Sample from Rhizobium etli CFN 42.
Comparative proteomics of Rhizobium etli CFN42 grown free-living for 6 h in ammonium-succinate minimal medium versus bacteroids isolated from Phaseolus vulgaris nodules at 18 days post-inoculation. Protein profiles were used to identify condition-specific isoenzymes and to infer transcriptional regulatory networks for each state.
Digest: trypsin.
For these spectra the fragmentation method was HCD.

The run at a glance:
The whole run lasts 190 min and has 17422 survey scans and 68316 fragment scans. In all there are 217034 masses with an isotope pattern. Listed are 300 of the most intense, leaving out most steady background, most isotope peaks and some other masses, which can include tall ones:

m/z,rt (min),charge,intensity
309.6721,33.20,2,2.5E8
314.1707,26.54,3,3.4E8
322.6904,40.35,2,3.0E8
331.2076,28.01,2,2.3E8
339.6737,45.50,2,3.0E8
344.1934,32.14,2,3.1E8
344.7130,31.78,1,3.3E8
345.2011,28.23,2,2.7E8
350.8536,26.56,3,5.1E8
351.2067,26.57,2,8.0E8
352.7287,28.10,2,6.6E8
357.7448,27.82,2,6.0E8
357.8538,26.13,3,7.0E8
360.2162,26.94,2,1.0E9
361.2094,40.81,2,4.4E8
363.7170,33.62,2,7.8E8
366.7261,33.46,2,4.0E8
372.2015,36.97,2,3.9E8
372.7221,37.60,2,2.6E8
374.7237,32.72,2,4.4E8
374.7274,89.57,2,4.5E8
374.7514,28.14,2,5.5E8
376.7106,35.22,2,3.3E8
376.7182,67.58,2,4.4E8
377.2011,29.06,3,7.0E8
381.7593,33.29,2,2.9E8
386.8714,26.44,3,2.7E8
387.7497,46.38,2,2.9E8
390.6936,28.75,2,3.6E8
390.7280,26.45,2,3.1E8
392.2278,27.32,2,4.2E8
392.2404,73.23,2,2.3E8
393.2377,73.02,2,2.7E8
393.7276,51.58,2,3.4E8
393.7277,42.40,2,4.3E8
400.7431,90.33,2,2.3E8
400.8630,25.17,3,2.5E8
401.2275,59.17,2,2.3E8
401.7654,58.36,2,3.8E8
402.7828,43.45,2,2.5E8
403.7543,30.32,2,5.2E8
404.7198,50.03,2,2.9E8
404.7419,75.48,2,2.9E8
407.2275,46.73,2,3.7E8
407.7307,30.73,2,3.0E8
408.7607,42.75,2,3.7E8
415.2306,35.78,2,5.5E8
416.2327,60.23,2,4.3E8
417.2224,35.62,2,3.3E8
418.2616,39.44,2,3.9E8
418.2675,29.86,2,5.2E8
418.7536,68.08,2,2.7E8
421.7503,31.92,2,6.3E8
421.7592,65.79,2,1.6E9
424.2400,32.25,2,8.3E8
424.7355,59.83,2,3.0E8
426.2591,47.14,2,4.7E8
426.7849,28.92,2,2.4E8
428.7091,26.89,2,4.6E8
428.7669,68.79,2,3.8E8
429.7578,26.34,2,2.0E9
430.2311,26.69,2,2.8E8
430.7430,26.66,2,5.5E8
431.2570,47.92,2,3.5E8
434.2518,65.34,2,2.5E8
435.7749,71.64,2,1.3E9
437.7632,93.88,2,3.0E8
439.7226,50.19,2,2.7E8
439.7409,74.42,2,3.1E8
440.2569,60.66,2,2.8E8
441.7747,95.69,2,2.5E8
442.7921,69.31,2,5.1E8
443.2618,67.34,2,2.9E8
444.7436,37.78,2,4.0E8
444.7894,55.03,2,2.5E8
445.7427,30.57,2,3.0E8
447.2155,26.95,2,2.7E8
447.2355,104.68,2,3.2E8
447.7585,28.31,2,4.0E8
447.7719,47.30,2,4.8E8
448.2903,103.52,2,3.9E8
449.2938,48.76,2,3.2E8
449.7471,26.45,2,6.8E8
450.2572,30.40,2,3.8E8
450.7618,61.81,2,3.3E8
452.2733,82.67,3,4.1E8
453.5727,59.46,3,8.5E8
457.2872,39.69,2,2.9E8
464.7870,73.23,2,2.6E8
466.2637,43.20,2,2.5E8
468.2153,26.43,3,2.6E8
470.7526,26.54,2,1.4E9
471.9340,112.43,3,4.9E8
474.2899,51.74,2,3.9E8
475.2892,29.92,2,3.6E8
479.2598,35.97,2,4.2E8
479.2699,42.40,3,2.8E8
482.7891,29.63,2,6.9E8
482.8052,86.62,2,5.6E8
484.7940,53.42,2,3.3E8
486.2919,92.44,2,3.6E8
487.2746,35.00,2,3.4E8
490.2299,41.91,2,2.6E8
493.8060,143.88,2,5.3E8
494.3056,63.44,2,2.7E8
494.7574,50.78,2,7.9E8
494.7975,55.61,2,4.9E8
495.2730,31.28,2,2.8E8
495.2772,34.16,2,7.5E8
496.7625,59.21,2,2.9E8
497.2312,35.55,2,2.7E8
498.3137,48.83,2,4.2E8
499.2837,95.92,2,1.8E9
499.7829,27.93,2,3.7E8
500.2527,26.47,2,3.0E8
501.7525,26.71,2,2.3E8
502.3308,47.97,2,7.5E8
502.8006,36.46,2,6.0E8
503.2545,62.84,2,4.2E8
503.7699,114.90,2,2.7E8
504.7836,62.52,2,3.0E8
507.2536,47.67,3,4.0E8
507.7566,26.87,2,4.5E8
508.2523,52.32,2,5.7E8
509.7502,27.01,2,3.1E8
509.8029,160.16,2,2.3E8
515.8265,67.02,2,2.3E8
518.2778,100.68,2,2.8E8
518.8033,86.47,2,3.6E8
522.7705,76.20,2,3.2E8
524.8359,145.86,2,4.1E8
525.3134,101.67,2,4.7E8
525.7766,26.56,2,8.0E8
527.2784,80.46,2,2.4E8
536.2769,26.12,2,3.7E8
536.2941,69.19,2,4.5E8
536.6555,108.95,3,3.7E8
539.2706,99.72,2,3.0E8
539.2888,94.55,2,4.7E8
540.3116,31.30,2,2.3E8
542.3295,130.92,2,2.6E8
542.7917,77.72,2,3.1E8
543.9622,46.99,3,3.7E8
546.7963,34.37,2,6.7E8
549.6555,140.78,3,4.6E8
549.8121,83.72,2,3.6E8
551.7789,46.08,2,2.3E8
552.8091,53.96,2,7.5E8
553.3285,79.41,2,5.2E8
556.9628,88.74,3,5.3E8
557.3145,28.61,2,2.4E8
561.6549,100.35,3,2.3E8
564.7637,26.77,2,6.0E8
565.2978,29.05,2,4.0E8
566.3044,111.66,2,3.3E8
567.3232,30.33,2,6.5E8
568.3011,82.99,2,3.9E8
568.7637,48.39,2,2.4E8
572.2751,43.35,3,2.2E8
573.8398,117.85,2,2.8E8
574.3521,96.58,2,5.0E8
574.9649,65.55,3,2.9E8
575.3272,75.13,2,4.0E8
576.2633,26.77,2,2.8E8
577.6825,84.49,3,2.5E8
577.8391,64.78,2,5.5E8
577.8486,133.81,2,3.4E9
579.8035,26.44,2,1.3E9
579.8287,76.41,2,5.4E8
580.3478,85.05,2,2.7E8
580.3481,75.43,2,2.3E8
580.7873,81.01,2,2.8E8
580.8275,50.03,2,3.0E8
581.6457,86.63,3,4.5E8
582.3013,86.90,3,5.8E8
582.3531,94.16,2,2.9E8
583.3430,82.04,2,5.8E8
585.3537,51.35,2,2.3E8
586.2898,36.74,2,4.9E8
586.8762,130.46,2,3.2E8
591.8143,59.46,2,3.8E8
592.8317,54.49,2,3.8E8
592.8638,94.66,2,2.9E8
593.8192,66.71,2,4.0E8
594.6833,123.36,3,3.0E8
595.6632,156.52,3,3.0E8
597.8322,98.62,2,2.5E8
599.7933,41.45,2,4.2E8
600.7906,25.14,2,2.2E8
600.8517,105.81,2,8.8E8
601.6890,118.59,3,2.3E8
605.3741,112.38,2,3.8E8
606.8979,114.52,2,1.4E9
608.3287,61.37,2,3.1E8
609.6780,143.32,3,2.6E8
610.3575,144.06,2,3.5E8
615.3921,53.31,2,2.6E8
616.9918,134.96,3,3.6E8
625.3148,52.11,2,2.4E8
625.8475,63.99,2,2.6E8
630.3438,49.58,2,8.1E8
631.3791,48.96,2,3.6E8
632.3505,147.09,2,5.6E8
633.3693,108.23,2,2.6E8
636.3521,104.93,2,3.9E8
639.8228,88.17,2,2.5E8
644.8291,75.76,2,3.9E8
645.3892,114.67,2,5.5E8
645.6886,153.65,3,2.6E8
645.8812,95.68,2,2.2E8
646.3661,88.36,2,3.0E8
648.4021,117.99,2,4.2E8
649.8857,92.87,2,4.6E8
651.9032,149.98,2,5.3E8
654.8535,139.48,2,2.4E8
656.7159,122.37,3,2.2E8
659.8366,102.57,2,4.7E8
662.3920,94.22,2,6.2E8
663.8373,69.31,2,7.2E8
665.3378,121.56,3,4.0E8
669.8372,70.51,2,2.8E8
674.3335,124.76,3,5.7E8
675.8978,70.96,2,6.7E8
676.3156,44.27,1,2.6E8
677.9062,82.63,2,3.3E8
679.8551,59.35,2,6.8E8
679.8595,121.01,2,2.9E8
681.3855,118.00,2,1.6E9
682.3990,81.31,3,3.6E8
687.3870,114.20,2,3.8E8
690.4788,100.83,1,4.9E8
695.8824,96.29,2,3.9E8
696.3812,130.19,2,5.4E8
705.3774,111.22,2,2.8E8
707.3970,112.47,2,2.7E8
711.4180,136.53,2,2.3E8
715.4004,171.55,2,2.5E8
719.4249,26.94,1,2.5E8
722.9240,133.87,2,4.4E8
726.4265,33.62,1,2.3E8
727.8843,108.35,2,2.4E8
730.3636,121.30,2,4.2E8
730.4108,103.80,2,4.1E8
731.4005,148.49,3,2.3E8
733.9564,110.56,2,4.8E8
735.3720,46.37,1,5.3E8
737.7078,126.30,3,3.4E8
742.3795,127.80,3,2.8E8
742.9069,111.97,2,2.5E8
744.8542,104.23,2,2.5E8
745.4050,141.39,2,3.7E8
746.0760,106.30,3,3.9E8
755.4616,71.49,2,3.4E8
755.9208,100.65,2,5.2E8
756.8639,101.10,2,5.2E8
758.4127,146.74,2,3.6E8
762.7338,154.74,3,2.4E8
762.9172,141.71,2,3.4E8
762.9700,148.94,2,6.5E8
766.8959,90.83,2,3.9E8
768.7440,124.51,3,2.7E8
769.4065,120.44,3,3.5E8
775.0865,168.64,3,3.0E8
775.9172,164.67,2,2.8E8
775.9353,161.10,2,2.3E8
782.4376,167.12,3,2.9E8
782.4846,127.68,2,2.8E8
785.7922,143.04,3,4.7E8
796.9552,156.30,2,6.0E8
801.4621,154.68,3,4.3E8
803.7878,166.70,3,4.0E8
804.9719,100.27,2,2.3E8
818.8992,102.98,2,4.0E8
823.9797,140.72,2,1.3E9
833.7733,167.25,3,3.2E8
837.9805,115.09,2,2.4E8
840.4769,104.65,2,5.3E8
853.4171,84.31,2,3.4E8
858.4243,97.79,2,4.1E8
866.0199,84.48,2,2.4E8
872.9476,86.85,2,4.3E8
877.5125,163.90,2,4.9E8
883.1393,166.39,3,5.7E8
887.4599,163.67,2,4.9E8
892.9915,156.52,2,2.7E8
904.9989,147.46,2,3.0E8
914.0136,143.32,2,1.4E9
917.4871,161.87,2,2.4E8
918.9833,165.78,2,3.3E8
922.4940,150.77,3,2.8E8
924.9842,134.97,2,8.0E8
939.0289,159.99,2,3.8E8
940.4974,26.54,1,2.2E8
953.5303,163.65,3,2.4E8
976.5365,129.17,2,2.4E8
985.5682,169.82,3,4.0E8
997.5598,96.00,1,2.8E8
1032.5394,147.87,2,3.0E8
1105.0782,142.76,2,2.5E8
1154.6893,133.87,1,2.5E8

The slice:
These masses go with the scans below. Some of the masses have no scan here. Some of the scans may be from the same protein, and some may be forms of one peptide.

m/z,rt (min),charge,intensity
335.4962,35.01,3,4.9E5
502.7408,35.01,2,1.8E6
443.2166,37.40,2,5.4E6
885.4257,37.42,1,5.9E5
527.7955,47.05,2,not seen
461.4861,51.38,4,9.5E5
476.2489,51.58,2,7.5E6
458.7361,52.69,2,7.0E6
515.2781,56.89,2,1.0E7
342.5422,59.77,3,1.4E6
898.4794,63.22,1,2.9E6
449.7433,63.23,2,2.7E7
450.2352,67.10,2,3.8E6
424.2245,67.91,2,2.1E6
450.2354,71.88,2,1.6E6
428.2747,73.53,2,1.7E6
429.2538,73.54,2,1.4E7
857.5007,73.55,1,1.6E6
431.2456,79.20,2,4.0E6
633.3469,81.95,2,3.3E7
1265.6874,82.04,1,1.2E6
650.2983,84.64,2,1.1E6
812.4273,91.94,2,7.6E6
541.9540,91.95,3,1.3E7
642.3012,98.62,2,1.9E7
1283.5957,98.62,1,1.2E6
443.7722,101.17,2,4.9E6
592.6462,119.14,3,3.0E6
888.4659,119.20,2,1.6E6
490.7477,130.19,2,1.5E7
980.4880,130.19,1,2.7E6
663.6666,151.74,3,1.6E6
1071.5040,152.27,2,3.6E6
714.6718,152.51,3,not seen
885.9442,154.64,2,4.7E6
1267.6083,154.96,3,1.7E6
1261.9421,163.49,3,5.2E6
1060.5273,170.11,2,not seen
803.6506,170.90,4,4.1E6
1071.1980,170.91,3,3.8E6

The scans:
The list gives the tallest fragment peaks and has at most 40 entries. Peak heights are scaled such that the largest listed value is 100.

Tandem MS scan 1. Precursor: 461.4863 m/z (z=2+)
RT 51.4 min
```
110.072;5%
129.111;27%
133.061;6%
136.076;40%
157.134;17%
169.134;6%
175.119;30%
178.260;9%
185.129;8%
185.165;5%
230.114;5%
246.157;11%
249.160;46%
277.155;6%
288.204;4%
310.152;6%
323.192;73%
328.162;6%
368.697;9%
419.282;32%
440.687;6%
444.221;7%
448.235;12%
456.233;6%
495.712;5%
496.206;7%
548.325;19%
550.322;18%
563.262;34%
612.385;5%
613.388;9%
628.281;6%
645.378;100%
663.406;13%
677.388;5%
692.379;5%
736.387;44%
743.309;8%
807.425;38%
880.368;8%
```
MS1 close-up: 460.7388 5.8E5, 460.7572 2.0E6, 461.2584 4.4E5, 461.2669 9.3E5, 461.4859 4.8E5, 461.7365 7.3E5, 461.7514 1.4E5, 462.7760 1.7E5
Peak annotations: none
Plausible peptides: unknown

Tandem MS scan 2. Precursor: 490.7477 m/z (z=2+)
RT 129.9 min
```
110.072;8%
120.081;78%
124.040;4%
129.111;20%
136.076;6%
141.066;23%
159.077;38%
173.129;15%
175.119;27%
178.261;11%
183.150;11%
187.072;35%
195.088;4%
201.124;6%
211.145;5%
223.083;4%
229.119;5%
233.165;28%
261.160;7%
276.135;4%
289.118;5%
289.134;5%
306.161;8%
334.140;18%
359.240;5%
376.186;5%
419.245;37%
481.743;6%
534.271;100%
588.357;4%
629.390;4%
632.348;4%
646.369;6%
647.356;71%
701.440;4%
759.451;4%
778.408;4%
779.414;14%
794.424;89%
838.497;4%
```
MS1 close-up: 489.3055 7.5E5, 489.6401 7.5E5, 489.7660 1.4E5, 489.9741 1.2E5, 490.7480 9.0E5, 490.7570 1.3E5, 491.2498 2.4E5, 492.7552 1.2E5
Peak annotations: y1 +R (175.119) | y2 +M (306.161) | y3 +L (419.245) | y4 +D (534.271) | y5 +L (647.356) | y6 +F (794.424) | b2 +GE (187.072) | b3 +F (334.140) | y2-NH3 (289.134) | a2 (159.077) | prec-H2O^2 (481.743) | int. LD-CO (201.124) | int. LD (229.119) | int. FL-CO (233.165) | int. FL (261.160) | int. FLD (376.186) | F immonium (120.081)
Plausible peptides:
1. GEFLDLMR [confident]

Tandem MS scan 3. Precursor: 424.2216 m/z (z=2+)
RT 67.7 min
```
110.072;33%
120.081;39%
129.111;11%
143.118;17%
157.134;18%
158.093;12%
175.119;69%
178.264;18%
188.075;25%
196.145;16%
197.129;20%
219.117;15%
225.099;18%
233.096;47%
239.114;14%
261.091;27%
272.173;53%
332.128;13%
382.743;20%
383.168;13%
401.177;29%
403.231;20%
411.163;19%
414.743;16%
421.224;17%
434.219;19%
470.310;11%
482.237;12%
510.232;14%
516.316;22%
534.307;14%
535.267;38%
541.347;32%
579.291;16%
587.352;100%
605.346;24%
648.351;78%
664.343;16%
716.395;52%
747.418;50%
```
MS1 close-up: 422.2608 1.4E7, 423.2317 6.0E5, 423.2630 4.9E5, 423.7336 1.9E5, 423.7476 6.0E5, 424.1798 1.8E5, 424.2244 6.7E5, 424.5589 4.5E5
Peak annotations: y1 +R (175.119) | y3 +LD (403.231) | y4 +L (516.316) | y5 +A (587.352) | y6 +E (716.395) | b2 +ME (261.091) | b3 +A (332.128) | y1-NH3 (158.093) | a2 (233.096)
Plausible peptides:
1. MEALLDR [confident]

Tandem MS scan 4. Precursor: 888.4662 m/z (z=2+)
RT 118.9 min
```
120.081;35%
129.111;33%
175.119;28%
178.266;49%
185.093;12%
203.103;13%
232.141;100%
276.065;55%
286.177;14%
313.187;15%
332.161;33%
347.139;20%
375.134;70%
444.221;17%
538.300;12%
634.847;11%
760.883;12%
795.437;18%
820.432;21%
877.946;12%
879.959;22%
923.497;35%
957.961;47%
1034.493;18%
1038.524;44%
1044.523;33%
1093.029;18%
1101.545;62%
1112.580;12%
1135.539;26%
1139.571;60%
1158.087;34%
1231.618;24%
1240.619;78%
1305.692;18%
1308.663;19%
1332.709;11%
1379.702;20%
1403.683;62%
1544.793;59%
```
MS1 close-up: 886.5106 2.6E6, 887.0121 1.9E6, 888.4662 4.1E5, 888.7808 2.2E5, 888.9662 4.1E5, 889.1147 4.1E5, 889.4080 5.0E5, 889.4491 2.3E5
Peak annotations: y1 +R (175.119) | y2 +G (232.141) | y4 +PD (444.221) | y14^2 (760.883) | b4 (313.187) | b13 (1332.709) | b15 +PD (1544.793) | prec-NH3^2 (879.959)
Plausible peptides:
1. GVVGVNYATAMLRPDGR [probable]
Probably mixed in: C[Carbamidomethyl]DVYTTDQSGLYSLR (2+, m/z 889.41): b2 (276.065) | b3 (375.134) | y4 (538.300) | y7 (795.437) | y8 (923.497) | y9 (1038.524) | y10 (1139.571) | y11 (1240.619) | y12 (1403.683)

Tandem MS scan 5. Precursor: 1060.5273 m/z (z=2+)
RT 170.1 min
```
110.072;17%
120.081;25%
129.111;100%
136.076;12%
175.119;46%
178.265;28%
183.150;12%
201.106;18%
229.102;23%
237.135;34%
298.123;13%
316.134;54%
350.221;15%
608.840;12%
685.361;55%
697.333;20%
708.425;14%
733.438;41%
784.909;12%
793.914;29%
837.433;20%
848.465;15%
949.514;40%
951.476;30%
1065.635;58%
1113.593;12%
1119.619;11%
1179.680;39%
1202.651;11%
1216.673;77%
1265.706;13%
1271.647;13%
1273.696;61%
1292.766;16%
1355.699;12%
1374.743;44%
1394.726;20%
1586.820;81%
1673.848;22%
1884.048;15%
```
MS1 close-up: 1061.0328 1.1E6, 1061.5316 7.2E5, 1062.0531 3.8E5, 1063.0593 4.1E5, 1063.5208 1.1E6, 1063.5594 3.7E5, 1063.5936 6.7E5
Peak annotations: y1 +R (175.119) | y7 (733.438) | y8 +D (848.465) | y9 +T (949.514) | y11 +GL (1119.619) | y12 +P (1216.673) | y12^2 (608.840) | y13 +G (1273.696) | y14 +T (1374.743) | y16 +PD (1586.820) | y16^2 (793.914) | y17 +S (1673.848) | y17^2 (837.433) | y19^2 +PM (951.476) | y16-H2O^2 (784.909) | int. PM-CO (201.106) | int. PM (229.102) | int. PMS-H2O (298.123) | int. PMS (316.134) | F immonium (120.081)
Plausible peptides:
1. AFPMSPDTGPGLTDAGFALVR [confident]

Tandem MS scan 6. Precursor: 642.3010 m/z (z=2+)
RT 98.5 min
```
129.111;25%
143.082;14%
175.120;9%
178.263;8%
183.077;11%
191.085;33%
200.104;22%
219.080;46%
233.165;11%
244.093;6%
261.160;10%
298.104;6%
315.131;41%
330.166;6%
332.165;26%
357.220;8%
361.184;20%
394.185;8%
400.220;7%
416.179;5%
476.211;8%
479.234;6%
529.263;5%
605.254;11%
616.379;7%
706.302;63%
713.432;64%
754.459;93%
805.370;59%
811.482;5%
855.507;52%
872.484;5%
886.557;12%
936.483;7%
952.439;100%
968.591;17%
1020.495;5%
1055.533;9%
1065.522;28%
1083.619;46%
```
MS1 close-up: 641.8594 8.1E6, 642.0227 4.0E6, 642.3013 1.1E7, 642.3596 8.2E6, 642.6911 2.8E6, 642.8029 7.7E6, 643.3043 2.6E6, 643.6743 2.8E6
Peak annotations: y1 +R (175.120) | y3 +GE (361.184) | y4 +D (476.211) | y5 +E (605.254) | y6 +T (706.302) | y7 +V (805.370) | y8 +F (952.439) | y9 +I (1065.522) | b2 +SM (219.080) | b3 +I (332.165) | b4 +F (479.234) | y7-H2O^2 (394.185) | a2 (191.085) | int. IF-CO (233.165) | int. IF (261.160) | int. VTE (330.166)
Plausible peptides:
1. SMIFVTEDGER [confident]
Probably mixed in: AQDITPALINAR (2+, m/z 641.86): b2 (200.104) | b3 (315.131) | b5 (529.263) | y7 (754.459) | y8 (855.507) | y9 (968.591) | y10 (1083.619)

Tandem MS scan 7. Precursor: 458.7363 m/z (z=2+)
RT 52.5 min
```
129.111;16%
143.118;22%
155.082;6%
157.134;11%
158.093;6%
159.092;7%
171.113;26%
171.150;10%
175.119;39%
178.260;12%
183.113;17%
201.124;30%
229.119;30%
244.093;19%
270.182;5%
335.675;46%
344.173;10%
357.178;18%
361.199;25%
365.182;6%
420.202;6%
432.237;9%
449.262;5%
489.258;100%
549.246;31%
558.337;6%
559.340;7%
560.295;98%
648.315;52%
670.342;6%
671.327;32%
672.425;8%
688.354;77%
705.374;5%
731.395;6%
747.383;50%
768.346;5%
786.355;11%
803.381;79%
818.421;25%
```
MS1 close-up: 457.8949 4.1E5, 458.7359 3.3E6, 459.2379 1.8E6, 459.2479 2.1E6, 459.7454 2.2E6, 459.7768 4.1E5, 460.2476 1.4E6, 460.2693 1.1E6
Peak annotations: y1 +R (175.119) | y2 +W (361.199) | y3 +A (432.237) | y4 +G (489.258) | y5 +A (560.295) | y6 +Q (688.354) | y7 +D (803.381) | b2 +LD (229.119) | b3 +Q (357.178) | y1-NH3 (158.093) | y2-NH3 (344.173) | y6-NH3 (671.327) | y7-NH3 (786.355) | a2 (201.124) | int. DQ (244.093) | W immonium (159.092)
Plausible peptides:
1. LDQAGAWR [confident]

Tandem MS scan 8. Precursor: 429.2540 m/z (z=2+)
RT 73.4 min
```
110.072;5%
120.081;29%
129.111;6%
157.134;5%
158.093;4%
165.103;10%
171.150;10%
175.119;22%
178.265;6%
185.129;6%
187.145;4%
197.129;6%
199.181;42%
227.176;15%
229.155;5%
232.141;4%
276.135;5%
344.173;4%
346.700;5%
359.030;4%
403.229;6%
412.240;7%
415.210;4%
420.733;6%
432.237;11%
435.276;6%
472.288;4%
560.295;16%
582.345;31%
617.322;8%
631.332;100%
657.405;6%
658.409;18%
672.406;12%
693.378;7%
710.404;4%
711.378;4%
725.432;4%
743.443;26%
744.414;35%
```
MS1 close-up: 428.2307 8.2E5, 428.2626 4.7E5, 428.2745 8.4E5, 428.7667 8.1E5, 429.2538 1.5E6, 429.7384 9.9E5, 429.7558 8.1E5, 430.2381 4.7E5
Peak annotations: y1 +R (175.119) | y3 +AW (432.237) | y4 +Q (560.295) | y5 +A (631.332) | y6 +L (744.414) | b2 +IL (227.176) | y1-NH3 (158.093) | y2-NH3 (344.173) | y3-NH3 (415.210) | a2 (199.181) | int. LA-CO (157.134) | int. LA (185.129)
Plausible peptides:
1. ILAQAWR [confident]

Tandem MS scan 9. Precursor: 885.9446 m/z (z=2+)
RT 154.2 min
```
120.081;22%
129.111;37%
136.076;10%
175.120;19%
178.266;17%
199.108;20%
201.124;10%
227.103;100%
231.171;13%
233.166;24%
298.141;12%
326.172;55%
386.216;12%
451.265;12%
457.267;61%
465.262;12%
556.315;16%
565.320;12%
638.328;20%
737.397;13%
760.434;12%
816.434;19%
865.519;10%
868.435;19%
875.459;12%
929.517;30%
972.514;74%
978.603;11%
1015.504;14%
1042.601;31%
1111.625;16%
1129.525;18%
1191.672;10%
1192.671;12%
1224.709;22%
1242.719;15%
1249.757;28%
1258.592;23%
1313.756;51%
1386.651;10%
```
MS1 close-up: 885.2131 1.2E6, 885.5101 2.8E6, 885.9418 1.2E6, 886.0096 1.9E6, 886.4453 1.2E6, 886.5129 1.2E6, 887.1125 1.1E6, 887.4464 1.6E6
Peak annotations: y1 +R (175.120) | y5 (638.328) | y6 +V (737.397) | y7 +M (868.435) | y8 +F (1015.504) | y10 +EN (1258.592) | y11 +Q (1386.651) | F immonium (120.081)
Plausible peptides:
1. LGLTQENFMVTFQSR [confident]

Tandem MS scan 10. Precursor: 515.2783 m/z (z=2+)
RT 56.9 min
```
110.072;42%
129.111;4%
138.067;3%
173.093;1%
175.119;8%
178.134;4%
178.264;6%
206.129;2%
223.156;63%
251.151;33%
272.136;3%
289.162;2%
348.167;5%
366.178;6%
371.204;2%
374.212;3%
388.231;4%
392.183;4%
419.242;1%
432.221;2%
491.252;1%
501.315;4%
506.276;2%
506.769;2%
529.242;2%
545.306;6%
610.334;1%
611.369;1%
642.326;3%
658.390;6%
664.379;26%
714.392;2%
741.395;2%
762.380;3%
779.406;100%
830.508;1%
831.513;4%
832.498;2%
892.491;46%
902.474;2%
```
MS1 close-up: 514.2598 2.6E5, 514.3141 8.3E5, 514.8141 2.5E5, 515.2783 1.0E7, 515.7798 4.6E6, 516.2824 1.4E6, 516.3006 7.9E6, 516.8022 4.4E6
Peak annotations: y1 +R (175.119) | y2 +N (289.162) | y3 +V (388.231) | y4 +L (501.315) | y5 +Y (664.379) | y6 +D (779.406) | y7 +I (892.491) | b2 +HI (251.151) | b3 +D (366.178) | b4 +Y (529.242) | b5 +L (642.326) | b6 +V (741.395) | b6^2 (371.204) | y2-NH3 (272.136) | y6-NH3 (762.380) | b3-H2O (348.167) | a2 (223.156) | prec-H2O^2 (506.276) | prec-NH3^2 (506.769) | int. IDY (392.183) | int. DYLV (491.252) | H immonium (110.072)
Plausible peptides:
1. HIDYLVNR [confident]

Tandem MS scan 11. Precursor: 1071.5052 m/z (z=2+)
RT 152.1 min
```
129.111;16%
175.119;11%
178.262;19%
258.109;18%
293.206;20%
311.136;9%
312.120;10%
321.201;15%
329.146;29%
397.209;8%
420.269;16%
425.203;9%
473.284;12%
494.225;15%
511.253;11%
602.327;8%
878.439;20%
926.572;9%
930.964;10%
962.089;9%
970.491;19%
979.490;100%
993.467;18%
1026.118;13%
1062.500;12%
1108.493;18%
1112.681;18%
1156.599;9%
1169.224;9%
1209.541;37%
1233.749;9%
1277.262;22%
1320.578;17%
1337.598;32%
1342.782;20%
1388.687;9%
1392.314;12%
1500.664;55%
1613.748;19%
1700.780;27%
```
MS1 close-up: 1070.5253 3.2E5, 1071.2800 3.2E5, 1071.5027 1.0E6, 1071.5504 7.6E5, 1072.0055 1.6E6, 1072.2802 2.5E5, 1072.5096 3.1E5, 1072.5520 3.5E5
Peak annotations: y1 +R (175.119) | y4 +ALN (473.284) | y5 +E (602.327) | y7 +FE (878.439) | y8 +D (993.467) | y9 +D (1108.493) | y10 +T (1209.541) | y11 +Q (1337.598) | y12 +Y (1500.664) | y13 +L (1613.748) | y14 +S (1700.780) | b2 +QE (258.109) | b3 +A (329.146) | y11-NH3 (1320.578) | b3-H2O (311.136) | b3-NH3 (312.120) | b4-NH3 (425.203) | b5-H2O (511.253) | prec-H2O^2 (1062.500)
Plausible peptides:
1. QEALSLYQTDDFEEALNR [confident]

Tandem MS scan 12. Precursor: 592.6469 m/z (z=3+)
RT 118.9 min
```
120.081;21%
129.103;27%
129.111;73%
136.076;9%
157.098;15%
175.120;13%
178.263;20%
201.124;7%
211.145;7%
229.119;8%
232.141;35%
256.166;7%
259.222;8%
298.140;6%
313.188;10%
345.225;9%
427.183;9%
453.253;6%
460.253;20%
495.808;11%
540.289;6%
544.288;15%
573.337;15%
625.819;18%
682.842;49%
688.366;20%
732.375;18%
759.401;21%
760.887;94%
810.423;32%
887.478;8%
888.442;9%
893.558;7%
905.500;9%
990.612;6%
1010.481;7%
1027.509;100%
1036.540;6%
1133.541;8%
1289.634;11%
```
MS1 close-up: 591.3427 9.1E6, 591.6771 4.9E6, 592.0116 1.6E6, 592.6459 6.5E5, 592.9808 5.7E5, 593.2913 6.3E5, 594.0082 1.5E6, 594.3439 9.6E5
The same neutral mass as scan 4, in a different charge state and at about the same time. The peaks in common include that scan's b4, y1, y2 and y14^2.
Peak annotations: y1 +R (175.120) | y2 +G (232.141) | y10^2 (544.288) | y11^2 +Y (625.819) | y12^2 +N (682.842) | y13^2 +V (732.375) | y14^2 +G (760.887) | y15^2 +V (810.423) | b2 +GV (157.098) | b3 +V (256.166) | b4 +G (313.188) | a2 (129.103) | Y immonium (136.076)
Plausible peptides:
1. GVVGVNYATAMLRPDGR [confident]

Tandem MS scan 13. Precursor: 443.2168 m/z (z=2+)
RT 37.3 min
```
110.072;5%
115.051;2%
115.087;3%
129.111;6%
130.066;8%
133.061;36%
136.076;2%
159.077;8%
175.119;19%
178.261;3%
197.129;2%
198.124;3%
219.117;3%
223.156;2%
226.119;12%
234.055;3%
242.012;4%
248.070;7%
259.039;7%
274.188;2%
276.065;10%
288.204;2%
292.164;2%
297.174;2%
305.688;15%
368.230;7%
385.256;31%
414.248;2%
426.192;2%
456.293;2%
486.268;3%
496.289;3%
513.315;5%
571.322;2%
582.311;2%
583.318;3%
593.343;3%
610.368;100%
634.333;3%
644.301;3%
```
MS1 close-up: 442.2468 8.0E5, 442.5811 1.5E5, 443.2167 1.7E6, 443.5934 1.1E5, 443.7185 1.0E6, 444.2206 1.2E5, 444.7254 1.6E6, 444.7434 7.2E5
Peak annotations: y1 +R (175.119) | y2 +I (288.204) | y3 +P (385.256) | y4 +Q (513.315) | y5 +P (610.368) | y5^2 (305.688) | b2 +DC[Carbamidomethyl] (276.065) | y3-NH3 (368.230) | y4-NH3 (496.289) | y5-NH3 (593.343) | y5-NH3^2 (297.174) | a2 (248.070) | int. PQ-CO (198.124) | int. PQ (226.119)
Plausible peptides:
1. DC[Carbamidomethyl]PQPIR [probable]

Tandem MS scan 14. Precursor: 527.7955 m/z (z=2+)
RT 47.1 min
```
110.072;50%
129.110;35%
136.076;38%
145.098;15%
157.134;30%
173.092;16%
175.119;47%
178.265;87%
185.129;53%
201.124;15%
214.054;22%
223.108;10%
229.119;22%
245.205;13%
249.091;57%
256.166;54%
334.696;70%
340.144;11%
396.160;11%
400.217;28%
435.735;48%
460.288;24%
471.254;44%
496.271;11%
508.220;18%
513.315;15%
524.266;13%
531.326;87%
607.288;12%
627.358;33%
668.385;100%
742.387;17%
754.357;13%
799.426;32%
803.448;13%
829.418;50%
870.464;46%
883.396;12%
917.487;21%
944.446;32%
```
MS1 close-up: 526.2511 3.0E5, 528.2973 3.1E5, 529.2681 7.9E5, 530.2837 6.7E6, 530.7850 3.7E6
Peak annotations: y1 +R (175.119) | y4 +ATI (460.288) | y5 +A (531.326) | y6 +H (668.385) | y6^2 (334.696) | y7 +M (799.426) | y7^2 (400.217) | y8 +A (870.464) | y8^2 (435.735) | y9^2 +A (471.254) | b2 +LA (185.129) | b3 +A (256.166) | b5 +MH (524.266) | y5-H2O (513.315) | a2 (157.134) | a5 (496.271) | int. AMH (340.144) | H immonium (110.072)
Plausible peptides:
1. LAAMHAATIR [confident]
Probably mixed in: TAEFVGM[Oxidation]ER (2+, m/z 528.25): b2 (173.092) | y4 (508.220) | y5 (607.288) | y6 (754.357) | y7 (883.396)

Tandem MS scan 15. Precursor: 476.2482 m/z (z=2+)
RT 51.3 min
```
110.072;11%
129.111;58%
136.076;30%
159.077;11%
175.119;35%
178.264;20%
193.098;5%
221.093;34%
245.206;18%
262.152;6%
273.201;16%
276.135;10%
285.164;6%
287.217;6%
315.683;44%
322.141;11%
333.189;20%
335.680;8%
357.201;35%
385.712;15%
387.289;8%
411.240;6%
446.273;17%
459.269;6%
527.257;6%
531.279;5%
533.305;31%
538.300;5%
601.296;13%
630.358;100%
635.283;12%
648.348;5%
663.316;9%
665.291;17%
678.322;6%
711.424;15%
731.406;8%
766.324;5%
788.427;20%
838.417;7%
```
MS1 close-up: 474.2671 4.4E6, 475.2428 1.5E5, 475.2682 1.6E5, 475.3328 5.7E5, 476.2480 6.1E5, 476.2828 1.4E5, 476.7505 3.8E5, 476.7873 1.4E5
Peak annotations: y1 +R (175.119) | y2 +S (262.152) | y3 +A (333.189) | y4 +I (446.273) | y5 +S (533.305) | y6 +P (630.358) | y6^2 (315.683) | y7 +T (731.406) | y8 +G (788.427) | b2 +YG (221.093) | b3 +T (322.141) | y7-H2O^2 (357.201) | y8-H2O^2 (385.712) | b6-H2O (601.296) | a2 (193.098) | int. GT (159.077) | Y immonium (136.076)
Plausible peptides:
1. YGTPSIASR [confident]

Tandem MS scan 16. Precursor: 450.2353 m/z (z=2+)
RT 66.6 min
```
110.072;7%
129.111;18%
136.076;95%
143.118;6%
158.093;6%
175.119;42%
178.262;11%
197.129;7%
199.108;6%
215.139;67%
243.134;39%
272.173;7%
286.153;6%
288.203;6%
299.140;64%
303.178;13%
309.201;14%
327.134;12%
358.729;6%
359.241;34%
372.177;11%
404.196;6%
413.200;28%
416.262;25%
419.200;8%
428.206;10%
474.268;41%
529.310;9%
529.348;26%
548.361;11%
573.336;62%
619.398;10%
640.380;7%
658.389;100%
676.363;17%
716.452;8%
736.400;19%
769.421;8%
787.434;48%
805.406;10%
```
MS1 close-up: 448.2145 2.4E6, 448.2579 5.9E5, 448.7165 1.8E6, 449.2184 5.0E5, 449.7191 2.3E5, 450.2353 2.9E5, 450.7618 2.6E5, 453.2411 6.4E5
Peak annotations: y1 +R (175.119) | y2 +I (288.203) | y3 +A (359.241) | y4 +D (474.268) | y5 +V (573.336) | y6 +Y (736.400) | b2 +YY (327.134) | y1-NH3 (158.093) | a2 (299.140) | Y immonium (136.076)
Plausible peptides:
1. YYVDAIR [confident]
Probably mixed in: LEEIIQR (2+, m/z 450.76): b2 (243.134) | y2 (303.178) | b3 (372.177) | y3 (416.262) | y4 (529.348) | y5 (658.389) | y6 (787.434)

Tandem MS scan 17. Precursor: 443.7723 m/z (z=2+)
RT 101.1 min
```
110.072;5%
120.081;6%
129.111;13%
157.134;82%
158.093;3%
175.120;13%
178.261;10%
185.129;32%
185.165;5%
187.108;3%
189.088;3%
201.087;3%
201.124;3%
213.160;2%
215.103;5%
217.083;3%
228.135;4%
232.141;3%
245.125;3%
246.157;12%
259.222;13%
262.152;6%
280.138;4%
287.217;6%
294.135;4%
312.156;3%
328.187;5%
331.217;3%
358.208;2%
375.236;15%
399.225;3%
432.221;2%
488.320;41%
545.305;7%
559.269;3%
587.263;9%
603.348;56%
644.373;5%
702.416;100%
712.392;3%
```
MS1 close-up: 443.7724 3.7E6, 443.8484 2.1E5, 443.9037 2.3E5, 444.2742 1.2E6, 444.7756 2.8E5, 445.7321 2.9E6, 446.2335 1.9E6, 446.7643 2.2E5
Peak annotations: y1 +R (175.120) | y2 +S (262.152) | y3 +I (375.236) | y4 +I (488.320) | y5 +D (603.348) | y6 +V (702.416) | b2 +AI (185.129) | b4 +VD (399.225) | y1-NH3 (158.093) | y2-NH3 (245.125) | y3-NH3 (358.208) | a2 (157.134) | int. IV-CO (185.165) | int. VD-CO (187.108) | int. IS (201.124) | int. IV (213.160) | int. VD (215.103) | int. IVD (328.187)
Plausible peptides:
1. AIVDIISR [confident]

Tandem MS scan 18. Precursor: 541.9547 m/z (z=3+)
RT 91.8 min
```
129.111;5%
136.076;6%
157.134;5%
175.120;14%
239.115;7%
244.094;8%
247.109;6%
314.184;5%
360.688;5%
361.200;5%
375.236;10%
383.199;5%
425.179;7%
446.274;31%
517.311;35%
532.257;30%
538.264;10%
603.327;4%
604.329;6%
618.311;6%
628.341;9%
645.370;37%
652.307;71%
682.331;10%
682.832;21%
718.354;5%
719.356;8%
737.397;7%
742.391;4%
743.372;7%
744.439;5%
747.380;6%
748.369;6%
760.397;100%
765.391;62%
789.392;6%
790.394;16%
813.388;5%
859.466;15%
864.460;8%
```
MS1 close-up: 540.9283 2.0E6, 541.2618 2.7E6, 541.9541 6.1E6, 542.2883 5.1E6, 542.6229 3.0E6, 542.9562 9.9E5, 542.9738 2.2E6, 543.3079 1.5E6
Peak annotations: y1 +R (175.120) | y3 +TV (375.236) | y4 +A (446.274) | y5 +A (517.311) | y6 +Q (645.370) | y7 +D (760.397) | y8 +V (859.466) | b2 +TH (239.115) | b4 +AD (425.179) | b5 +L (538.264) | b6 +N (652.307) | b7 +L (765.391) | b7^2 (383.199) | b8 +V (864.460) | y6-NH3 (628.341) | y6-H2O^2 (314.184) | y7-H2O (742.391) | y7-NH3 (743.372) | b7-H2O (747.380) | b7-NH3 (748.369) | a7 (737.397) | int. DQ (244.094)
Plausible peptides:
1. THADLNLVDQAATVR [confident]

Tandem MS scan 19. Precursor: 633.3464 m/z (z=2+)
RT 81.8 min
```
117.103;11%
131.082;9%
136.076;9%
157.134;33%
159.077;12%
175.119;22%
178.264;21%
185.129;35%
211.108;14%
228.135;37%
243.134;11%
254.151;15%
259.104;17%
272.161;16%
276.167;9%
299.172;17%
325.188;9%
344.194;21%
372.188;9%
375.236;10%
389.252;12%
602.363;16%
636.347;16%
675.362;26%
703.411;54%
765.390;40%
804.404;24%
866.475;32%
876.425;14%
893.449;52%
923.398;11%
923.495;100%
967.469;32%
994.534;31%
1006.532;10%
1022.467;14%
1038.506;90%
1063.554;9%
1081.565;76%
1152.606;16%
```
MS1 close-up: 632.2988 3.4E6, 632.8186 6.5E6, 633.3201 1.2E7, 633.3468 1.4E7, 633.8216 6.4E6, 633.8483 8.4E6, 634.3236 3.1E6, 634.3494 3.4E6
Peak annotations: y1 +R (175.119) | y2 +T (276.167) | y3 +I (389.252) | y5 +NV (602.363) | y6 +T (703.411) | y7 +Y (866.475) | y8 +G (923.495) | y9 +A (994.534) | y10 +S (1081.565) | y11 +A (1152.606) | b2 +LA (185.129) | b3 +S (272.161) | y10-H2O (1063.554) | b3-H2O (254.151) | b4-H2O (325.188) | a2 (157.134) | int. AS-CO (131.082) | int. AS (159.077) | Y immonium (136.076)
Plausible peptides:
1. LASAGYTNVITR [confident]
Probably mixed in: SGGGLQENFTVR (2+, m/z 632.82): b4 (259.104) | b5 (372.188) | y3 (375.236) | y5 (636.347) | y6 (765.390) | y7 (893.449) | y8 (1006.532)

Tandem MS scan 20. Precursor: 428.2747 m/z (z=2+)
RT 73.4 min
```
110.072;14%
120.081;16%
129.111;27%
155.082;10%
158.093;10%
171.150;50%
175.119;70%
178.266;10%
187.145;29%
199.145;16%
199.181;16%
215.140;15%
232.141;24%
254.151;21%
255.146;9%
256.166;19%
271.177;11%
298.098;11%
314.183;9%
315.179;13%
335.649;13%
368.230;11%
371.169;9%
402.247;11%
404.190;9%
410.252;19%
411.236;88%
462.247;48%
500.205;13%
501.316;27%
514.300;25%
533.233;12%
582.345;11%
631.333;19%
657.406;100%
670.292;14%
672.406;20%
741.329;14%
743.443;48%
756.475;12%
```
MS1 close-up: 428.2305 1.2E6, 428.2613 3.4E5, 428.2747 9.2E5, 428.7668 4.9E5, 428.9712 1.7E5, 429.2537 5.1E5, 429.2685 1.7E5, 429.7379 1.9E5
Peak annotations: y1 +R (175.119) | y2 +G (232.141) | y4 +LG (402.247) | y5 +V (501.316) | y7 +GV (657.406) | y8 +V (756.475) | b2 +VV (199.145) | b3 +G (256.166) | y1-NH3 (158.093) | a2 (171.150)
Plausible peptides:
1. VVGVVLGGR [confident]

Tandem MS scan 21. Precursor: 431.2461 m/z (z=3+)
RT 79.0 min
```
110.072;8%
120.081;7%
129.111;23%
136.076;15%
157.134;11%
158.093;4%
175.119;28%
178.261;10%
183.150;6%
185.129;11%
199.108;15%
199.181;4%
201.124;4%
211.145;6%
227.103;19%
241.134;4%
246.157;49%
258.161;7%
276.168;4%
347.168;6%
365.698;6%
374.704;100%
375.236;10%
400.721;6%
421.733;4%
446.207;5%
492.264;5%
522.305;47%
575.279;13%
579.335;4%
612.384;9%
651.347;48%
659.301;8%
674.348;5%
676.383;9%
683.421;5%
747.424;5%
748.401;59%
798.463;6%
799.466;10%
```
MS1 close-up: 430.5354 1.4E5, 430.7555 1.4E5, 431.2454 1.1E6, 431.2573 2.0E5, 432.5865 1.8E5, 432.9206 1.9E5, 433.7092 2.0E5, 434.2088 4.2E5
Peak annotations: none
Plausible peptides: unassigned

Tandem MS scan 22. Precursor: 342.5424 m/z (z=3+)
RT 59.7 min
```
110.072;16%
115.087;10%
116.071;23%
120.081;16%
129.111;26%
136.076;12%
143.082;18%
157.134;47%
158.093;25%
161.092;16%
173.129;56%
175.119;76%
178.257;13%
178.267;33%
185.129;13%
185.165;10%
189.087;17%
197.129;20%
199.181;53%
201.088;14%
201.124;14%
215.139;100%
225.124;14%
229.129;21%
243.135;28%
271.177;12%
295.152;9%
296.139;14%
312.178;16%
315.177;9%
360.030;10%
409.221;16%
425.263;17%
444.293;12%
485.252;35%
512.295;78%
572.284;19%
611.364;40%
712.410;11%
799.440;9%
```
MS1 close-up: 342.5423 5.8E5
Peak annotations: y1 +R (175.119) | y2 +H (312.178) | y3 +L (425.263) | y4 +S (512.295) | y5 +V (611.364) | y6 +T (712.410) | y7 +S (799.440) | y1-NH3 (158.093) | y2-NH3 (295.152) | a2 (199.181) | H immonium (110.072)
Plausible peptides:
1. LISTVSLHR [confident]

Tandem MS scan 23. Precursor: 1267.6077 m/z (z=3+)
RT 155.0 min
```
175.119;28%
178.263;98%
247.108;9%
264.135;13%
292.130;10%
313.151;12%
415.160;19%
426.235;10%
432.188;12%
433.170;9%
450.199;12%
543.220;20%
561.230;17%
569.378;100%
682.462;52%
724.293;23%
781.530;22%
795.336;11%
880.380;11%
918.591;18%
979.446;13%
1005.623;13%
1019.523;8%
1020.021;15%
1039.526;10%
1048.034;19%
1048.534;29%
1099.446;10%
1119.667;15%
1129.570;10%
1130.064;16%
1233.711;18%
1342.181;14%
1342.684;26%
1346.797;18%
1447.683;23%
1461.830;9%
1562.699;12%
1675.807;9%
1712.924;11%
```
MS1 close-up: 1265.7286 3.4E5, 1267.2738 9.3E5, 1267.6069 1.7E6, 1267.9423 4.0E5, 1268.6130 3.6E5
Peak annotations: y1 +R (175.119) | y5 (569.378) | y6 +L (682.462) | y7 +V (781.530) | y8 +H (918.591) | y9 +S (1005.623) | y10 +N (1119.667) | y11 +N (1233.711) | y12 +L (1346.797) | y13 +D (1461.830) | y18^2 (1019.523) | y19^2 +G (1048.034) | y20^2 +Y (1129.570) | y24^2 (1342.181) | y30^2 (1675.807) | b2 +QY (292.130) | b4 +GT (450.199) | y19-NH3^2 (1039.526) | b4-H2O (432.188) | b4-NH3 (433.170) | b5-NH3 (561.230) | b6-NH3 (724.293) | b7-NH3 (795.336) | b10-H2O (1099.446) | a2 (264.135) | int. PTN (313.151) | int. PTNL (426.235) | y18^2 M+1 (1020.021) | y19^2 M+1 (1048.534) | y20^2 M+1 (1130.064) | y24^2 M+1 (1342.684)
Plausible peptides:
1. QYGTQYASAM[Oxidation]PTNLYGPNDSYDLNNSHVLPALIR as its M+1 isotope [probable]

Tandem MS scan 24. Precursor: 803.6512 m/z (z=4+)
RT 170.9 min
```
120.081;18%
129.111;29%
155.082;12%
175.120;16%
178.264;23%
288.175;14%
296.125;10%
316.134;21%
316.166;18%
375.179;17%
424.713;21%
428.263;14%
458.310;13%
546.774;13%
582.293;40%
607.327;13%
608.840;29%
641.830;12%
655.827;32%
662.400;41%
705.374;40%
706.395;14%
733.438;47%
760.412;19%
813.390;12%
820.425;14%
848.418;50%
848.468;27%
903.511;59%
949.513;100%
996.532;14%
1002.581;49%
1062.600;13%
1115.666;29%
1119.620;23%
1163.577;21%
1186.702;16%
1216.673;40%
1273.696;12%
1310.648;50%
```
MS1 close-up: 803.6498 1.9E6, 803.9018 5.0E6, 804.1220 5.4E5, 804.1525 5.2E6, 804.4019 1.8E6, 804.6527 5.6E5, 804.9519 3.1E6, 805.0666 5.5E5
Against scan 5, this peptide measures about 1091.54 Da heavier. Shared peaks include scan 5's y1, y7, y8, y9, y11, y12, y12^2 and y13.
Peak annotations: y1 +R (175.120) | y4 +ALV (458.310) | y6 +GF (662.400) | y7 +A (733.438) | y8 +D (848.468) | y9 +T (949.513) | y10 +L (1062.600) | y11 +G (1119.620) | y12 +P (1216.673) | y12^2 (608.840) | y13 +G (1273.696) | b7^2 (375.179) | b8 +V (848.418) | b8^2 (424.713) | b10^2 +PF (546.774) | b11 +A (1163.577) | b11^2 (582.293) | b12 +F (1310.648) | b12^2 (655.827) | b15^2 +PMS (813.390) | a8 (820.425) | int. GP (155.082) | int. PMS (316.134) | int. PFA (316.166) | F immonium (120.081)
Plausible peptides:
1. HNVFGHGVPFAFPMSPDTGPGLTDAGFALVR [confident]

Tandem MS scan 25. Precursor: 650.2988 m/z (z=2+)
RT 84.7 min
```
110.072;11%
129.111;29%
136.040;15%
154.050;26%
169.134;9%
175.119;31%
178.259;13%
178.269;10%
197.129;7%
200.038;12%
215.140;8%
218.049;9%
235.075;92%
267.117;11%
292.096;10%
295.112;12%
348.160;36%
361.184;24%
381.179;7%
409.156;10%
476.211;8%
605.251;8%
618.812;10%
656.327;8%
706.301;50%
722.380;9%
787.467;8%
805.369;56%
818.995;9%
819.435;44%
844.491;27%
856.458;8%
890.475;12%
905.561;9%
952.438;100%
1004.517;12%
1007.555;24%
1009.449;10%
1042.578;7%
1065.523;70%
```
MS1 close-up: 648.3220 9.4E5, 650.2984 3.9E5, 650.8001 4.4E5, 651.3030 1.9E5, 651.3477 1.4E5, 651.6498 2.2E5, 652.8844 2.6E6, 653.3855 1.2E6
Compared with scan 6, the neutral mass is about 16.00 Da heavier. Recurring here: scan 6's y1, y3, y4, y5, y6, y7, y8 and y9. Shifted by that mass: scan 6's b2 to 235.075, b3 to 348.160.
Peak annotations: y1 +R (175.119) | y3 +GE (361.184) | y4 +D (476.211) | y5 +E (605.251) | y6 +T (706.301) | y7 +V (805.369) | y8 +F (952.438) | y9 +I (1065.523) | b2 +SM[Oxidation] (235.075) | b3 +I (348.160)
Plausible peptides:
1. SM[Oxidation]IFVTEDGER [confident]

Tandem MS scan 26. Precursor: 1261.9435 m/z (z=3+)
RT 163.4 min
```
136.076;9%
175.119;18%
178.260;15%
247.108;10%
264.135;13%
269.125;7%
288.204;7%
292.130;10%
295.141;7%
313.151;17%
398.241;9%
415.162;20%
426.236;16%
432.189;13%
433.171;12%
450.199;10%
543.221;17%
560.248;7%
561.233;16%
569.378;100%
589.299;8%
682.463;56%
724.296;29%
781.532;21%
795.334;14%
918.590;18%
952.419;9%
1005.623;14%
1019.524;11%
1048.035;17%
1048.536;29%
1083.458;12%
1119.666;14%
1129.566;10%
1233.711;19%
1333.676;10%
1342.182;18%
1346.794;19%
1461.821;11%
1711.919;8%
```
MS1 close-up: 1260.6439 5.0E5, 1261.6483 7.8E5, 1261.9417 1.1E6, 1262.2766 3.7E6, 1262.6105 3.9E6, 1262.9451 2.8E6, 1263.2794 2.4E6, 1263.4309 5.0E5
Peak annotations: y1 +R (175.119) | y2 +I (288.204) | y5 +PAL (569.378) | y6 +L (682.463) | y7 +V (781.532) | y8 +H (918.590) | y9 +S (1005.623) | y10 +N (1119.666) | y11 +N (1233.711) | y12 +L (1346.794) | y13 +D (1461.821) | y15 +SY (1711.919) | y18^2 +PND (1019.524) | y19^2 +G (1048.035) | y20^2 +Y (1129.566) | y24^2 (1342.182) | b2 +QY (292.130) | b4 +GT (450.199) | y24-NH3^2 (1333.676) | b4-H2O (432.189) | b4-NH3 (433.171) | b5-H2O (560.248) | b5-NH3 (561.233) | b6-NH3 (724.296) | b7-NH3 (795.334) | b9-H2O (952.419) | b10-H2O (1083.458) | a2 (264.135) | int. GPN (269.125) | int. PTN-H2O (295.141) | int. PTN (313.151) | int. PTNL (426.236) | int. PTNLY (589.299) | Y immonium (136.076) | y19^2 M+1 (1048.536)
Plausible peptides:
1. QYGTQYASAMPTNLYGPNDSYDLNNSHVLPALIR [confident]

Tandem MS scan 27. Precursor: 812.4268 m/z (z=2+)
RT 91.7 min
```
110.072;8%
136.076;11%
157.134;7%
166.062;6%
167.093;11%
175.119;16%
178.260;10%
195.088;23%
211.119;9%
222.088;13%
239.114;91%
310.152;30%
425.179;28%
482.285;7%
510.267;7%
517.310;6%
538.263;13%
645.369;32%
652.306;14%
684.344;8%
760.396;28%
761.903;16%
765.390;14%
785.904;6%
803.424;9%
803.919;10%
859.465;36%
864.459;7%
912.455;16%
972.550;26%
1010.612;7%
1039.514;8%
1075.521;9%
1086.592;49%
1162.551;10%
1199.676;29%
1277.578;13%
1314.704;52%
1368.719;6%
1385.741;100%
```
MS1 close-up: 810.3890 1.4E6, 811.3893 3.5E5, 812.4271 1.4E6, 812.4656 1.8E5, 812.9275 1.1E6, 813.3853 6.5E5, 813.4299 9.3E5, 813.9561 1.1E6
Same neutral mass as scan 18, in a different charge state and at about the same time. Recurring here: scan 18's b6, b7, b8, y1, y5, y6, y7 and y8.
Peak annotations: y1 +R (175.119) | y5 (517.310) | y6 +Q (645.369) | y7 +D (760.396) | y8 +V (859.465) | y9 +L (972.550) | y10 +N (1086.592) | y11 +L (1199.676) | y12 +D (1314.704) | y13 +A (1385.741) | y14^2 +H (761.903) | b2 +TH (239.114) | b3 +A (310.152) | b4 +D (425.179) | b5 +L (538.263) | b6 +N (652.306) | b7 +L (765.390) | b8 +V (864.459) | y13-NH3 (1368.719) | a2 (211.119) | a5 (510.267) | prec-H2O^2 (803.424) | prec-NH3^2 (803.919) | H immonium (110.072)
Plausible peptides:
1. THADLNLVDQAATVR [confident]

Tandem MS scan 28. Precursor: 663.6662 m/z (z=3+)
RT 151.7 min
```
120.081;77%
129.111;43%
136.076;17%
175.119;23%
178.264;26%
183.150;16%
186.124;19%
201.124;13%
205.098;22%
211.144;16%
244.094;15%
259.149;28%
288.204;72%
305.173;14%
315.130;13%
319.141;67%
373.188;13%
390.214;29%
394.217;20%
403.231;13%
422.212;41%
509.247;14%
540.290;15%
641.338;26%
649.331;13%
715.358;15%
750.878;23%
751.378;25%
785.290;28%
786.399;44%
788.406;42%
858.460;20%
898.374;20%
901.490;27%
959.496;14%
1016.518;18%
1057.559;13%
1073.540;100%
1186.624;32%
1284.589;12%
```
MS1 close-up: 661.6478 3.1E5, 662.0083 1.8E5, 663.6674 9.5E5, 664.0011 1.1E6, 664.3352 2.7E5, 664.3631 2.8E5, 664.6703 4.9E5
Peak annotations: y1 +R (175.119) | y2 +I (288.204) | y3 +D (403.231) | y4 +H (540.290) | y5 +T (641.338) | y6 +F (788.406) | y7 +I (901.490) | y8 +D (1016.518) | y9 +G (1073.540) | y10 +L (1186.624) | y12^2 +DQ (715.358) | y13^2 +A (750.878) | y14^2 +A (786.399) | b2 +FG (205.098) | b3 +N (319.141) | y11-NH3^2 (649.331) | int. DQ (244.094) | int. ADQ (315.130) | F immonium (120.081) | y13^2 M+1 (751.378)
Plausible peptides:
1. FGNVAADQLGDIFTHDIR [confident]

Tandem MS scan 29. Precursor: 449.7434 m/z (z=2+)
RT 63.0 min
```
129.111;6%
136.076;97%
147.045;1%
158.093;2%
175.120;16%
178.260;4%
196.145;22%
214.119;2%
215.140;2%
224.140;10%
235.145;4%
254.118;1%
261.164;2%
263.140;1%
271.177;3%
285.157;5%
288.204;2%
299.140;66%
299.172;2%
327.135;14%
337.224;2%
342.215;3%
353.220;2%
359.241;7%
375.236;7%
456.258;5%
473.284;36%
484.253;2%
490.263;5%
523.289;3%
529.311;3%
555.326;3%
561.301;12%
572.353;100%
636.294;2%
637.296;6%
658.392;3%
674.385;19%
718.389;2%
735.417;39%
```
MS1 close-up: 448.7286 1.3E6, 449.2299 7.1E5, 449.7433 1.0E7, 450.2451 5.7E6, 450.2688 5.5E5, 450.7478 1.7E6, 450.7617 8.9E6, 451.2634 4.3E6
Peak annotations: y1 +R (175.120) | y2 +I (288.204) | y3 +A (359.241) | y4 +N (473.284) | y5 +V (572.353) | y6 +Y (735.417) | b2 +YY (327.135) | y1-NH3 (158.093) | y2-NH3 (271.177) | y3-NH3 (342.215) | y4-NH3 (456.258) | y5-NH3 (555.326) | y6-NH3 (718.389) | a2 (299.140) | int. VN (214.119) | int. YV-CO (235.145) | int. YV (263.140) | int. VNA (285.157) | int. NAI (299.172) | Y immonium (136.076)
Plausible peptides:
1. YYVNAIR [confident]

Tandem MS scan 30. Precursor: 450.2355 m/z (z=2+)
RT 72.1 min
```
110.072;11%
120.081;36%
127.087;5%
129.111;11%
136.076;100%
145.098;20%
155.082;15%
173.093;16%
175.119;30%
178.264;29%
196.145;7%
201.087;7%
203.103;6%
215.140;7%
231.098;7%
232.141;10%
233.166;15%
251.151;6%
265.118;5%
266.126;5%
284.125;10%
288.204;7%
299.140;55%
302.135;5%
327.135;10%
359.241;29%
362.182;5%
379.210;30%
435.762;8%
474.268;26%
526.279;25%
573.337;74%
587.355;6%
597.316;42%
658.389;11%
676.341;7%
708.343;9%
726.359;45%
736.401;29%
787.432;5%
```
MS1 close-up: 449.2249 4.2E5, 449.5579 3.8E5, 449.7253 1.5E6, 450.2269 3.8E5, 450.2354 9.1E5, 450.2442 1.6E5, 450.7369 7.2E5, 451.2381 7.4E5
Same precursor as scan 16, but 5 min later. Recurring here: that scan's b2, y1, y2, y3, y4, y5 and y6.
Peak annotations: y1 +R (175.119) | y2 +I (288.204) | y3 +A (359.241) | y4 +D (474.268) | y5 +V (573.337) | y6 +Y (736.401) | b2 +YY (327.135) | a2 (299.140) | Y immonium (136.076)
Plausible peptides:
1. YYVDAIR [confident]
Probably mixed in: ATEAFFGR (2+, m/z 449.73): b2 (173.093) | y2 (232.141) | b3 (302.135) | y3 (379.210) | y4 (526.279) | y5 (597.316) | y6 (726.359)

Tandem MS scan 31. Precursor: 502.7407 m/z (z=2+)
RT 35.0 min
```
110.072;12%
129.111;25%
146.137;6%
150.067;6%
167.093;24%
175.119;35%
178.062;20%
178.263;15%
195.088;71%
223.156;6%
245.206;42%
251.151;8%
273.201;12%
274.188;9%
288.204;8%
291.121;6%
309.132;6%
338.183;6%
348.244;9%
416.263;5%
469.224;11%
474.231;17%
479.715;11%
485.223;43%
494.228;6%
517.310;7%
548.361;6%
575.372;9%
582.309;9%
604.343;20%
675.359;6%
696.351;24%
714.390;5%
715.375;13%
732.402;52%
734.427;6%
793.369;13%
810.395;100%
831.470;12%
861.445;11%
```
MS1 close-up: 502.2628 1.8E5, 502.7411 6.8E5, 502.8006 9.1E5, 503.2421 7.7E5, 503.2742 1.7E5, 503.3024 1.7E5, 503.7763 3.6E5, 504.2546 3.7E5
Peak annotations: y1 +R (175.119) | y2 +Y (338.183) | y3 +M (469.224) | y4 +L (582.309) | y5 +N (696.351) | y6 +N (810.395) | y7^2 +H (474.231) | b2 +GH (195.088) | b3 +N (309.132) | y6-NH3 (793.369) | b3-H2O (291.121) | a2 (167.093) | prec-NH3^2 (494.228) | H immonium (110.072)
Plausible peptides:
1. GHNNLMYR [confident]

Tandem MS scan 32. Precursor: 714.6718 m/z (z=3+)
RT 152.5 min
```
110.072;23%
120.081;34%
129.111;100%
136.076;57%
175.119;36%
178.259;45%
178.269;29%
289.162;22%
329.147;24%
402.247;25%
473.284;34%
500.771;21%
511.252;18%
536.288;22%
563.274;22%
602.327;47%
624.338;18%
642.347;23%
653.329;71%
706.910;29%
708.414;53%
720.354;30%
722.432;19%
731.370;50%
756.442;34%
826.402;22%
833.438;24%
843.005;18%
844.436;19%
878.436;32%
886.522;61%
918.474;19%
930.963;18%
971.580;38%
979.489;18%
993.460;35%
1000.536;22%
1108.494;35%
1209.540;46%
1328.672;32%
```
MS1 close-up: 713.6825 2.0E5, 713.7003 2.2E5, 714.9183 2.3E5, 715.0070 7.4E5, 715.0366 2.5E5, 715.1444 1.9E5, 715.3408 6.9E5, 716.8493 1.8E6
Same neutral mass as scan 11, at another charge and at about the same time. Recurring here: that scan's b3, y1, y4, y5, y7, y8, y9 and y10.
Peak annotations: y1 +R (175.119) | y2 +N (289.162) | y3 +L (402.247) | y4 +A (473.284) | y5 +E (602.327) | y6 +E (731.370) | y7 +F (878.436) | y8 +D (993.460) | y9 +D (1108.494) | y10 +T (1209.540) | b3 +QEA (329.147) | b6 +LSL (642.347) | b5-H2O (511.252) | b6-H2O (624.338) | F immonium (120.081) | Y immonium (136.076)
Plausible peptides:
1. QEALSLYQTDDFEEALNR [confident]

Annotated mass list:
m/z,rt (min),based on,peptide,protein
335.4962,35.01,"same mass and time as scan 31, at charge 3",GHNNLMYR,dacF1
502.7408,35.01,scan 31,GHNNLMYR,dacF1
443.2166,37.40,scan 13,DC[Carbamidomethyl]PQPIR,nolK
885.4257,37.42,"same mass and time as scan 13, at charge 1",DC[Carbamidomethyl]PQPIR,nolK
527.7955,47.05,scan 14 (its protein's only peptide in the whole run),LAAMHAATIR,Zinc metallopeptidase protein (Q2KE84) (rests on one peptide)
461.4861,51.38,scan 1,unassigned,-
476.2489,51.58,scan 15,YGTPSIASR,hemH
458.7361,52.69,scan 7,LDQAGAWR,Membrane dipeptidase protein (Q2K351)
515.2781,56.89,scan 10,HIDYLVNR,Membrane dipeptidase protein (Q2K351)
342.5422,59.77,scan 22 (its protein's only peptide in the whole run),LISTVSLHR,Hypothetical conserved protein (Q2K4J6) (rests on one peptide)
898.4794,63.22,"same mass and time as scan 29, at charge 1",YYVNAIR,Probable sugar kinase protein (Q2KDX6)
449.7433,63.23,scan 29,YYVNAIR,Probable sugar kinase protein (Q2KDX6)
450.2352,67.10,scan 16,YYVDAIR,Probable sugar kinase protein (Q2KDX6) (or a close relative)
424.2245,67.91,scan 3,MEALLDR,dacF1
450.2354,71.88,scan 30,YYVDAIR,Probable sugar kinase protein (Q2KDX6) (or a close relative)
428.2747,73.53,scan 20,VVGVVLGGR,dacF1
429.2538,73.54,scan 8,ILAQAWR,Membrane dipeptidase protein (Q2K351)
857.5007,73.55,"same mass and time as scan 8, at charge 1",ILAQAWR,Membrane dipeptidase protein (Q2K351)
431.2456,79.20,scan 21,unassigned,-
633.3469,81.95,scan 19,LASAGYTNVITR,nolK
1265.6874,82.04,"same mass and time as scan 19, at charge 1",LASAGYTNVITR,nolK
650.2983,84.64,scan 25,SM[Oxidation]IFVTEDGER,Probable sugar kinase protein (Q2KDX6)
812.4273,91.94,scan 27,THADLNLVDQAATVR,nolK
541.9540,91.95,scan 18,THADLNLVDQAATVR,nolK
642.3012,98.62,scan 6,SMIFVTEDGER,Probable sugar kinase protein (Q2KDX6)
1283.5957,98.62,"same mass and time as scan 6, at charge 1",SMIFVTEDGER,Probable sugar kinase protein (Q2KDX6)
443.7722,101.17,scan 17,AIVDIISR,Probable sugar kinase protein (Q2KDX6)
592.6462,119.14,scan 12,GVVGVNYATAMLRPDGR,Membrane dipeptidase protein (Q2K351)
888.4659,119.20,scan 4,GVVGVNYATAMLRPDGR,Membrane dipeptidase protein (Q2K351)
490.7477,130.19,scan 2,GEFLDLMR,Probable sugar kinase protein (Q2KDX6)
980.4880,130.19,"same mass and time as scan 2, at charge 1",GEFLDLMR,Probable sugar kinase protein (Q2KDX6)
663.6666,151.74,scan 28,FGNVAADQLGDIFTHDIR,Probable sugar kinase protein (Q2KDX6)
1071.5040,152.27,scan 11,QEALSLYQTDDFEEALNR,Probable sugar kinase protein (Q2KDX6)
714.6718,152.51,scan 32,QEALSLYQTDDFEEALNR,Probable sugar kinase protein (Q2KDX6)
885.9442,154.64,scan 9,LGLTQENFMVTFQSR,hemH
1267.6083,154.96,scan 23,QYGTQYASAM[Oxidation]PTNLYGPNDSYDLNNSHVLPALIR as its M+1 isotope,nolK
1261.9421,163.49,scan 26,QYGTQYASAMPTNLYGPNDSYDLNNSHVLPALIR,nolK
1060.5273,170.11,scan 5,AFPMSPDTGPGLTDAGFALVR,Membrane dipeptidase protein (Q2K351)
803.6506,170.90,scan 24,HNVFGHGVPFAFPMSPDTGPGLTDAGFALVR,Membrane dipeptidase protein (Q2K351)
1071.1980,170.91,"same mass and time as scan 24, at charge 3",HNVFGHGVPFAFPMSPDTGPGLTDAGFALVR,Membrane dipeptidase protein (Q2K351)

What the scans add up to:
- Scans 2, 6, 11, 16, 17, 25, 28, 29, 30 and 32: 7 peptides of Probable sugar kinase protein (RHE_CH00135, Q2KDX6). These scans cover residues 12-19, 78-95, 115-125, 198-205, 217-234 and 260-266 of its 330 residues. 1 of the peptides could also come from a close relative.
- Scans 3, 20 and 31: 3 peptides of D-alanyl-D-alanine carboxypeptidase protein (dacF1, Q2KBN1). These scans cover residues 190-197, 227-235 and 244-250 of its 419 residues.
- Scans 4, 5, 7, 8, 10, 12 and 24: 6 peptides of Membrane dipeptidase protein (RHE_CH03991, Q2K351). These scans cover residues 100-107, 161-191, 251-267, 280-287 and 342-348 of its 352 residues.
- Scans 9 and 15: 2 peptides of Ferrochelatase (hemH, Q2K4C4). These scans cover residues 121-129 and 242-256 of its 344 residues.
- Scans 13, 18, 19, 23, 26 and 27: 4 peptides of GDP-L-fucose synthase (nolK, Q2KC59). These scans cover residues 24-50, 115-121 and 154-187 of its 309 residues.